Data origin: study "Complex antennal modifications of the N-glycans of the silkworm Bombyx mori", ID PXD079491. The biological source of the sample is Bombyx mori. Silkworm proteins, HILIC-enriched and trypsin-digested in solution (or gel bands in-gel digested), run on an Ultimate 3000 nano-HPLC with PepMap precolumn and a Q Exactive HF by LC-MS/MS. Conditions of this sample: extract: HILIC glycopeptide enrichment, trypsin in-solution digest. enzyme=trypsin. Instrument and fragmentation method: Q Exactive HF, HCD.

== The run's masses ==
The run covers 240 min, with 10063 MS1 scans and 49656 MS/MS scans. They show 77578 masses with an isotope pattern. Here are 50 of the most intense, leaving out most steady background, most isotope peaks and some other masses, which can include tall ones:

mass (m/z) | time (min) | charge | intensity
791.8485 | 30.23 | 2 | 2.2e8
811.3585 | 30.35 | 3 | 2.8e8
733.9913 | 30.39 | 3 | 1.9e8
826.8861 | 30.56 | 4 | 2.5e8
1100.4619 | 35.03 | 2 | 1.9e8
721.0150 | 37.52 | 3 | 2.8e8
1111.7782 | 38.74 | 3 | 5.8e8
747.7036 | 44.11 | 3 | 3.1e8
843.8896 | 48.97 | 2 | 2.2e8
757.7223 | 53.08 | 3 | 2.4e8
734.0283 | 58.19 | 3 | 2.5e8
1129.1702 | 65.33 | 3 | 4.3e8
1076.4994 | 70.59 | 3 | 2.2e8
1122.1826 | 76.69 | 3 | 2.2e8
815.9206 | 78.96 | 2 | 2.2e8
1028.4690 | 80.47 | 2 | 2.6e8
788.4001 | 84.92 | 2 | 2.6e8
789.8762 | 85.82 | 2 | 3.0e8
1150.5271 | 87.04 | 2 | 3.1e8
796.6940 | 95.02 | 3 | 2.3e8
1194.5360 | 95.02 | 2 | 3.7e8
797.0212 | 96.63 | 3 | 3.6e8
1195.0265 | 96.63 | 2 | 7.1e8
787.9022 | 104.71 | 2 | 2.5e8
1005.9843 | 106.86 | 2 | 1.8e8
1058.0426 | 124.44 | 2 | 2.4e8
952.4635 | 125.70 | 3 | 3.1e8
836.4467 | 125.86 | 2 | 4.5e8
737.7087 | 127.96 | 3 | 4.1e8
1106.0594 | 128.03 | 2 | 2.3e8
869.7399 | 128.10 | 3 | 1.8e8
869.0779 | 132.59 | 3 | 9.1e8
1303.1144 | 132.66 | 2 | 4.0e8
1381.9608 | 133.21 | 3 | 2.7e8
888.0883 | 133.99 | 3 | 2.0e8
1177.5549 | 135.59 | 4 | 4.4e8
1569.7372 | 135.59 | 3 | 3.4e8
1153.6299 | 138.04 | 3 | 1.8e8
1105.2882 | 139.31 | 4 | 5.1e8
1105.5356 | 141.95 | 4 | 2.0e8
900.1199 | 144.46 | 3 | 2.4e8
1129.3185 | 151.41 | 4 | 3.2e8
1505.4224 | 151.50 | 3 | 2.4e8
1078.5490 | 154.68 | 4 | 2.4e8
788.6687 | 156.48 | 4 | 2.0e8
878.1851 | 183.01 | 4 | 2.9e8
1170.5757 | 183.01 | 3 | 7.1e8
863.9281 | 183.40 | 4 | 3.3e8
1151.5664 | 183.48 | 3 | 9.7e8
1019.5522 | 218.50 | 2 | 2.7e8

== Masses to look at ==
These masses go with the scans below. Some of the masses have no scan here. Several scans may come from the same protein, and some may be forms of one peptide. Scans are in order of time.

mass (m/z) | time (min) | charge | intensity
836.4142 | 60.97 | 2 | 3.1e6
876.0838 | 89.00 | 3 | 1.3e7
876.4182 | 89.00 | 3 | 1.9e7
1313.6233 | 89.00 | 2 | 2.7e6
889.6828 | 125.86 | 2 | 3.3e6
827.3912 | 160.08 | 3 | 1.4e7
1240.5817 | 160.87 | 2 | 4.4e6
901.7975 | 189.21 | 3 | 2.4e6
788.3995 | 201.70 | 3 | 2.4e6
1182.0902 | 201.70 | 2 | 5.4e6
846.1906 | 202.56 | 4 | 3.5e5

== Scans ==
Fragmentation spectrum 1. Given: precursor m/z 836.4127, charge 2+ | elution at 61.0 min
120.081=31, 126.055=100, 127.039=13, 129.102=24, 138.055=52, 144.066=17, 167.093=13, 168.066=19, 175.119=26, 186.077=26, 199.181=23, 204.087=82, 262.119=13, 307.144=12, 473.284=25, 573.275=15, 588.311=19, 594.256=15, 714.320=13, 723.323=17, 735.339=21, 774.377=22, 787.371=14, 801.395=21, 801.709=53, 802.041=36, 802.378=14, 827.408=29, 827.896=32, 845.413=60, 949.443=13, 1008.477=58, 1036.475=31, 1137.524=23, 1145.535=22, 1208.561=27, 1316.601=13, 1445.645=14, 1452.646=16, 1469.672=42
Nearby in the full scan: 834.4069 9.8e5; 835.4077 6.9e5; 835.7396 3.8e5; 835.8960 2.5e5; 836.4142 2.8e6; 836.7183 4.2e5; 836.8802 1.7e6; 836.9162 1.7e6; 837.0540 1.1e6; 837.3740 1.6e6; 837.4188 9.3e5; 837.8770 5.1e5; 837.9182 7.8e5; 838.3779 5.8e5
Interpreted peaks:
175.119 y1
473.284 y4
588.311 y5
774.377 y7
845.413 y8
1008.477 y9
1145.535 y10
573.275 y10(2+)
1316.601 y12
1445.645 y13
723.323 y13(2+)
827.408 b7
714.320 y13-H2O(2+)
199.181 a2
827.896 precursor-NH3(2+)
Top candidate: LIEGNHYAADDVAQR
Chance of being right: 99%
From: Spectrin alpha chain (A0A8R2C711)

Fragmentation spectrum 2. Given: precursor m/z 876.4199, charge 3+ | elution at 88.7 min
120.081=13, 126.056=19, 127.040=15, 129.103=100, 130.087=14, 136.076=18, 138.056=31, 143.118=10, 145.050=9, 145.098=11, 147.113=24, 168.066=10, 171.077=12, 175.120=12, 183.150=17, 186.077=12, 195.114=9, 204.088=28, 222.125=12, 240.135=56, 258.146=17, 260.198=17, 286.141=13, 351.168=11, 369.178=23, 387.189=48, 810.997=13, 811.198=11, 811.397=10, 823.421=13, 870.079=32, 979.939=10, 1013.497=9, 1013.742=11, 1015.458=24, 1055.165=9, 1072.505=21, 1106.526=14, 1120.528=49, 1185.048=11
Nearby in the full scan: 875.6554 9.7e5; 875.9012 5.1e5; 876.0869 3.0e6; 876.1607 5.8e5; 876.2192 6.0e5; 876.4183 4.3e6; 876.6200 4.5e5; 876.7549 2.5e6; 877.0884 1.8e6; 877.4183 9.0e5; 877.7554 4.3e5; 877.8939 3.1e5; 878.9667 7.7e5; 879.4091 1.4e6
Interpreted peaks:
147.113 y1
260.198 y2
1106.526 y10
979.939 y17(2+)
1015.458 y18(2+)
1120.528 y20(2+)
1185.048 y21(2+)
258.146 b2
387.189 b3
129.103 y1-H2O
130.087 y1-NH3
240.135 b2-H2O
369.178 b3-H2O
870.079 precursor-H2O(3+)
136.076 imm(Y)
Top candidate: EKEPIAC[Carbamidomethyl]TQDYGKDEDSSEALLK selected as M+1
Chance of being right: 90%
From: Spectrin alpha chain (A0A8R2C711)

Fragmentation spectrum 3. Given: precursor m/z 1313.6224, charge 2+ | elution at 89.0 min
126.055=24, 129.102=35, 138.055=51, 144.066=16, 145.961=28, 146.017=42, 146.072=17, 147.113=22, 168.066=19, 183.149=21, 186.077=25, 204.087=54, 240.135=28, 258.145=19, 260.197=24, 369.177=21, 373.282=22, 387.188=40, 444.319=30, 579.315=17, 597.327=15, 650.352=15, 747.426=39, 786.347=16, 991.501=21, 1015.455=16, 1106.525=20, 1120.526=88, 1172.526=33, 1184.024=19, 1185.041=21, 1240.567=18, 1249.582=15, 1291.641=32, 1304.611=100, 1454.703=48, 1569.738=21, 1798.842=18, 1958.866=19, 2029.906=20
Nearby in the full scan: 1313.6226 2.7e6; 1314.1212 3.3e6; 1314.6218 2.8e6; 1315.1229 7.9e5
Interpreted peaks:
147.113 y1
260.197 y2
373.282 y3
444.319 y4
747.426 y7
991.501 y9
1106.525 y10
1291.641 y12
1454.703 y13
1569.738 y14
1798.842 y16
1958.866 y17
2029.906 y18
1015.455 y18(2+)
1120.526 y20(2+)
1185.041 y21(2+)
258.145 b2
387.188 b3
597.327 b5
1172.526 b10
1184.024 b21(2+)
1240.567 b22(2+)
129.102 y1-H2O
240.135 b2-H2O
369.177 b3-H2O
579.315 b5-H2O
650.352 b6-H2O
1304.611 precursor-H2O(2+)
Top candidate: EKEPIAC[Carbamidomethyl]TQDYGKDEDSSEALLK
Chance of being right: 99%
From: Spectrin alpha chain (A0A8R2C711)

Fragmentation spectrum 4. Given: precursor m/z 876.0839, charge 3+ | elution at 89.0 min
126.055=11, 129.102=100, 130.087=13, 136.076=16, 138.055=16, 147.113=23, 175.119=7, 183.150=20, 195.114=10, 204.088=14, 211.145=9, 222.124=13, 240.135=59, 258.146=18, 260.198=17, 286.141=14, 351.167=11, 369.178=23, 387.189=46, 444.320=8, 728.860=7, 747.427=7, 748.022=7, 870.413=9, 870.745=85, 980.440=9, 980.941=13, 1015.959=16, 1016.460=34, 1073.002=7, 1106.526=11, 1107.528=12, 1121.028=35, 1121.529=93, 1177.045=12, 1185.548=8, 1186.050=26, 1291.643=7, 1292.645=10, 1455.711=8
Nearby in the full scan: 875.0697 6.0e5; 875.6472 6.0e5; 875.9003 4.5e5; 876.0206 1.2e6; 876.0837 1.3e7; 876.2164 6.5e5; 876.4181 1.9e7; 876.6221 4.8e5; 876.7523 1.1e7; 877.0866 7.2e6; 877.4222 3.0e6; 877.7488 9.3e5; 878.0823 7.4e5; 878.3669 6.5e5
The same neutral mass as scan 3, in a different charge state and at about the same time. The peaks in common include scan 3's b2, b3, y1, y2, y4, y7, y10 and y12.
Interpreted peaks:
147.113 y1
260.198 y2
444.320 y4
747.427 y7
1106.526 y10
1291.643 y12
258.146 b2
387.189 b3
129.102 y1-H2O
130.087 y1-NH3
240.135 b2-H2O
369.178 b3-H2O
870.413 precursor-NH3(3+)
136.076 imm(Y)
1107.528 y10 M+1
1292.645 y12 M+1
Top candidate: EKEPIAC[Carbamidomethyl]TQDYGKDEDSSEALLK
Chance of being right: 90%
From: Spectrin alpha chain (A0A8R2C711)

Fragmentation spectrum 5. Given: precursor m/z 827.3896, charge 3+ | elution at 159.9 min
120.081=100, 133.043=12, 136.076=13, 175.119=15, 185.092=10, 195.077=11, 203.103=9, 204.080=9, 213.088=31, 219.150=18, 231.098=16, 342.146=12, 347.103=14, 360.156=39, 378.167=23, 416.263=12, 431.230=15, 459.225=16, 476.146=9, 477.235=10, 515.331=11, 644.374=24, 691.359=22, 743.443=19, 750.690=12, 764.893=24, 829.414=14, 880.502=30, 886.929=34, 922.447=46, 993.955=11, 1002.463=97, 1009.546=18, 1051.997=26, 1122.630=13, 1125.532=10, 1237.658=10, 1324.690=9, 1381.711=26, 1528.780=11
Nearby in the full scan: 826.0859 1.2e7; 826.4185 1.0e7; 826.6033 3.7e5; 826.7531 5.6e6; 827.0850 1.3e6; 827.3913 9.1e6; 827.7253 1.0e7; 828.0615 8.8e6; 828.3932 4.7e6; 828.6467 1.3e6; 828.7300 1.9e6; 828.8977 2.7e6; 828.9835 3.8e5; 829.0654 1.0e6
Interpreted peaks:
175.119 y1
416.263 y3
515.331 y4
644.374 y5
743.443 y6
880.502 y7
1009.546 y8
1122.630 y9
1237.658 y10
1324.690 y11
1381.711 y12
691.359 y12(2+)
1528.780 y13
764.893 y13(2+)
829.414 y14(2+)
886.929 y15(2+)
922.447 y16(2+)
1002.463 y17(2+)
1051.997 y18(2+)
1125.532 y19(2+)
750.690 y19(3+)
231.098 b2
378.167 b3
477.235 b4
993.955 y17-NH3(2+)
213.088 b2-H2O
360.156 b3-H2O
459.225 b4-H2O
203.103 a2
347.103 internal-C[Carbamidomethyl]AD
476.146 internal-C[Carbamidomethyl]ADE
120.081 imm(F)
133.043 imm(C(cam))
Top candidate: ETFVC[Carbamidomethyl]ADEFGSDLEHVEVLQR
Chance of being right: 99%
From: Spectrin alpha chain (A0A8R2C711)

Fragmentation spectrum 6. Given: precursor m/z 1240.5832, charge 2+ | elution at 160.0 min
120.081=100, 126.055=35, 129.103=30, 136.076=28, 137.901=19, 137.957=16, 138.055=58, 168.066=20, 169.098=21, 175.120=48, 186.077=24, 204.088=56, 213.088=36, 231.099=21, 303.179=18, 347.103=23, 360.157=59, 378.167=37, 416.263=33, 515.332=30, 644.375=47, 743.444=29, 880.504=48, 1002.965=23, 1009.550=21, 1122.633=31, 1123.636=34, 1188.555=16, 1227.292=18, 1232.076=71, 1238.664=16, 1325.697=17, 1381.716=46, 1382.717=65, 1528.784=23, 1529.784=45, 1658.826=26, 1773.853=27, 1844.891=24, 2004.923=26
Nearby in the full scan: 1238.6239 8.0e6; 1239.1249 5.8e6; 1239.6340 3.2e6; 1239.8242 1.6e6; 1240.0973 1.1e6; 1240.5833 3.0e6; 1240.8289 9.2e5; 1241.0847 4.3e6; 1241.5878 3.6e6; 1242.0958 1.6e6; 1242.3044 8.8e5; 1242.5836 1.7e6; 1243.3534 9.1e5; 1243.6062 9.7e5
The same neutral mass as scan 5, at another charge and at about the same time. The peaks in common include scan 5's y4, y5, y6, y7, y8, y9, y12 and y13.
Interpreted peaks:
175.120 y1
303.179 y2
416.263 y3
515.332 y4
644.375 y5
743.444 y6
880.504 y7
1009.550 y8
1122.633 y9
1381.716 y12
1528.784 y13
231.099 b2
378.167 b3
213.088 b2-H2O
360.157 b3-H2O
1232.076 precursor-NH3(2+)
347.103 internal-C[Carbamidomethyl]AD
120.081 imm(F)
1123.636 y9 M+1
1382.717 y12 M+1
Top candidate: ETFVC[Carbamidomethyl]ADEFGSDLEHVEVLQR
Chance of being right: 99%
From: Spectrin alpha chain (A0A8R2C711)

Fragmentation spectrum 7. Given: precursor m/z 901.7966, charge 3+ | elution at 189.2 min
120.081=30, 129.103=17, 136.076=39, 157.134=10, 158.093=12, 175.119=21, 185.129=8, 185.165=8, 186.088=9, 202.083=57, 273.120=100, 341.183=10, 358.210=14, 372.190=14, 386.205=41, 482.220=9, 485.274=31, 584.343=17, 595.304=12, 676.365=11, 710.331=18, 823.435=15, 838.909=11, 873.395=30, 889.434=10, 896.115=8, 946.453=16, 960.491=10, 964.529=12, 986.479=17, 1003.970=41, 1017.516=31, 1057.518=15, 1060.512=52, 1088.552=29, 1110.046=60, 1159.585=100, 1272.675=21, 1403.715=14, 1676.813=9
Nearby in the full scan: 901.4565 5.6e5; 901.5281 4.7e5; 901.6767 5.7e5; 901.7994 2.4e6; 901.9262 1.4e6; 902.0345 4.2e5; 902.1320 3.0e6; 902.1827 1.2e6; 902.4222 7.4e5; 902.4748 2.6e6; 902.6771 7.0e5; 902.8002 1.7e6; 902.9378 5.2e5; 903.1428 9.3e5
Interpreted peaks:
175.119 y1
676.365 y6
823.435 y7
960.491 y8
1017.516 y9
1088.552 y10
1159.585 y11
1272.675 y12
1403.715 y13
1676.813 y16
838.909 y16(2+)
889.434 y17(2+)
946.453 y18(2+)
1003.970 y19(2+)
1060.512 y20(2+)
1110.046 y21(2+)
202.083 b2
273.120 b3
386.205 b4
485.274 b5
584.343 b6
158.093 y1-NH3
358.210 a4
896.115 precursor-NH3(3+)
157.134 internal-AI-CO
185.129 internal-AI
186.088 internal-NA
120.081 imm(F)
Top candidate: SNAIVVLDNTGSEMIAAGHFASETIR
Chance of being right: 99%
From: Spectrin alpha chain (A0A8R2C711)

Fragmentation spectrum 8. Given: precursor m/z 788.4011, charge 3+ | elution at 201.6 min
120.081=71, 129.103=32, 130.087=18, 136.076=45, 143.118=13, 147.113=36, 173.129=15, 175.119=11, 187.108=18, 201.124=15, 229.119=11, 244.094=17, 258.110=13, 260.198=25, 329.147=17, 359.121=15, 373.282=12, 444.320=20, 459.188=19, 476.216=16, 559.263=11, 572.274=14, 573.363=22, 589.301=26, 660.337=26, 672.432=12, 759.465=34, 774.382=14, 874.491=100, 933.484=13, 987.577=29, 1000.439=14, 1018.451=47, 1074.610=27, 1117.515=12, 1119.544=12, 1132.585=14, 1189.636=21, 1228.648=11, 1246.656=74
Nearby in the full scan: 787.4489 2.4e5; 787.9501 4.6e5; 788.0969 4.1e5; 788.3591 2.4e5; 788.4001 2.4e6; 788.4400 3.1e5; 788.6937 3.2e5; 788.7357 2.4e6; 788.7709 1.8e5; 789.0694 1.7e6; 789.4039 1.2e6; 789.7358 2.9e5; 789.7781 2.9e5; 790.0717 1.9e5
Interpreted peaks:
147.113 y1
260.198 y2
373.282 y3
444.320 y4
573.363 y5
672.432 y6
759.465 y7
874.491 y8
987.577 y9
1074.610 y10
1189.636 y11
1246.656 y12
258.110 b2
329.147 b3
476.216 b4
589.301 b5
660.337 b6
774.382 b7
1018.451 b9
1117.515 b10
129.103 y1-H2O
130.087 y1-NH3
1228.648 y12-H2O
459.188 b4-NH3
572.274 b5-NH3
1000.439 b9-H2O
173.129 internal-SL-CO
187.108 internal-SV
201.124 internal-SL
229.119 internal-LD
244.094 internal-NE
359.121 internal-NED
120.081 imm(F)
Top candidate: QEAFLANEDVGDSLDSVEALLK
Chance of being right: 99%
From: Spectrin alpha chain (A0A8R2C711)

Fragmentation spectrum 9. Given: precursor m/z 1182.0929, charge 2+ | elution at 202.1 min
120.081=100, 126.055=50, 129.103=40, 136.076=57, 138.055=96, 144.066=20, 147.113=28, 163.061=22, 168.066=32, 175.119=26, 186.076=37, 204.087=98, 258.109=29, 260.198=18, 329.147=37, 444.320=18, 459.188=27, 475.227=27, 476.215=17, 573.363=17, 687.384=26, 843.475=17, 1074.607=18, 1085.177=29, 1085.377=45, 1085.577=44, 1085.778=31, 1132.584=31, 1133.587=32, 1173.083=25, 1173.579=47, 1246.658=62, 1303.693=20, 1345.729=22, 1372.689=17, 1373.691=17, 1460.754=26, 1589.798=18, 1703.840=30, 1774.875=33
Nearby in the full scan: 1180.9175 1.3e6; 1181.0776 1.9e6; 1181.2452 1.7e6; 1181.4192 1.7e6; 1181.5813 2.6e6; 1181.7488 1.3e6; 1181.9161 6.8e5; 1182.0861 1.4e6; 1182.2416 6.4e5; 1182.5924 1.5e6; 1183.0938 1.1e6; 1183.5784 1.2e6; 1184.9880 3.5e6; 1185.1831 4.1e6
Same neutral mass as scan 8, at another charge and at about the same time. Shared peaks include scan 8's b3, b4, y1, y2, y4, y5, y10 and y12.
Interpreted peaks:
147.113 y1
260.198 y2
444.320 y4
573.363 y5
1074.607 y10
1246.658 y12
1345.729 y13
1460.754 y14
1589.798 y15
1703.840 y16
1774.875 y17
258.109 b2
329.147 b3
476.215 b4
129.103 y1-H2O
459.188 b4-NH3
1173.083 precursor-H2O(2+)
1173.579 precursor-NH3(2+)
120.081 imm(F)
Top candidate: QEAFLANEDVGDSLDSVEALLK
Chance of being right: 99%
From: Spectrin alpha chain (A0A8R2C711)

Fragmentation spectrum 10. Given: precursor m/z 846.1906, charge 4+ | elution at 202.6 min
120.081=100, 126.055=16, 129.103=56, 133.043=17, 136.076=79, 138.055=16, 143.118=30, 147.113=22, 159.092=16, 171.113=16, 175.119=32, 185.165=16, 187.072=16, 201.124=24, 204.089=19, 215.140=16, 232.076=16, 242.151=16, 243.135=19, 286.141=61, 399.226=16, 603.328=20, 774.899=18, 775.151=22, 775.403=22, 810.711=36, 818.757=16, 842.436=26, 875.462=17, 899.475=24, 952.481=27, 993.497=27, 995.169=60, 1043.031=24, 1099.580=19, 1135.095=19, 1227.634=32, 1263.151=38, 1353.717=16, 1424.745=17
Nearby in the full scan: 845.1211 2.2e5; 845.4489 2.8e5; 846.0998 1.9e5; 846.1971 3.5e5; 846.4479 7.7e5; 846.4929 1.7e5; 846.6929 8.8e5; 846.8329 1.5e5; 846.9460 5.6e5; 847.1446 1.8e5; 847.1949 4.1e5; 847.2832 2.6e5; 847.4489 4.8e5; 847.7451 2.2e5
Interpreted peaks:
175.119 y1
1353.717 y13
1424.745 y14
993.497 y19(2+)
1043.031 y20(2+)
1099.580 y21(2+)
1135.095 y22(2+)
1227.634 y24(2+)
818.757 y24(3+)
1263.151 y25(2+)
842.436 y25(3+)
875.462 y26(3+)
952.481 y28(3+)
995.169 y30(3+)
774.899 y31(4+)
187.072 b2
286.141 b3
399.226 b4
143.118 internal-IG-CO
171.113 internal-IG
215.140 internal-TL
232.076 internal-AC[Carbamidomethyl]
242.151 internal-IGA
243.135 internal-LE
133.043 imm(C(cam))
775.151 y31(4+) M+1
775.403 y31(4+) M+2
Top candidate: ADVIGAC[Carbamidomethyl]AVAGQALVASEHHAAADVSAALHTLER
Chance of being right: 90%
From: Spectrin alpha chain (A0A8R2C711)

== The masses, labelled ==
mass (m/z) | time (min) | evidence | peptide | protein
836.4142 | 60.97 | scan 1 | LIEGNHYAADDVAQR | Spectrin alpha chain (A0A8R2C711)
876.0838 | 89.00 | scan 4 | EKEPIAC[Carbamidomethyl]TQDYGKDEDSSEALLK | Spectrin alpha chain (A0A8R2C711)
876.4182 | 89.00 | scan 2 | EKEPIAC[Carbamidomethyl]TQDYGKDEDSSEALLK selected as M+1 | Spectrin alpha chain (A0A8R2C711)
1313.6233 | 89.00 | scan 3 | EKEPIAC[Carbamidomethyl]TQDYGKDEDSSEALLK | Spectrin alpha chain (A0A8R2C711)
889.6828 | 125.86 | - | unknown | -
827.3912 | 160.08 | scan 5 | ETFVC[Carbamidomethyl]ADEFGSDLEHVEVLQR | Spectrin alpha chain (A0A8R2C711)
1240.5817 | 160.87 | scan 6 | ETFVC[Carbamidomethyl]ADEFGSDLEHVEVLQR | Spectrin alpha chain (A0A8R2C711)
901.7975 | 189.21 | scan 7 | SNAIVVLDNTGSEMIAAGHFASETIR | Spectrin alpha chain (A0A8R2C711)
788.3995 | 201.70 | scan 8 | QEAFLANEDVGDSLDSVEALLK | Spectrin alpha chain (A0A8R2C711)
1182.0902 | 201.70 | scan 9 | QEAFLANEDVGDSLDSVEALLK | Spectrin alpha chain (A0A8R2C711)
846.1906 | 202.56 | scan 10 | ADVIGAC[Carbamidomethyl]AVAGQALVASEHHAAADVSAALHTLER | Spectrin alpha chain (A0A8R2C711)

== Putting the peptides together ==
- Scans 1, 2, 3, 4, 5, 6, 7, 8, 9 and 10: 6 peptides of Spectrin alpha chain (A0A8R2C711). These scans cover residues 100-125, 173-193, 418-451, 490-511, 537-551 and 912-934 of its 2444 residues.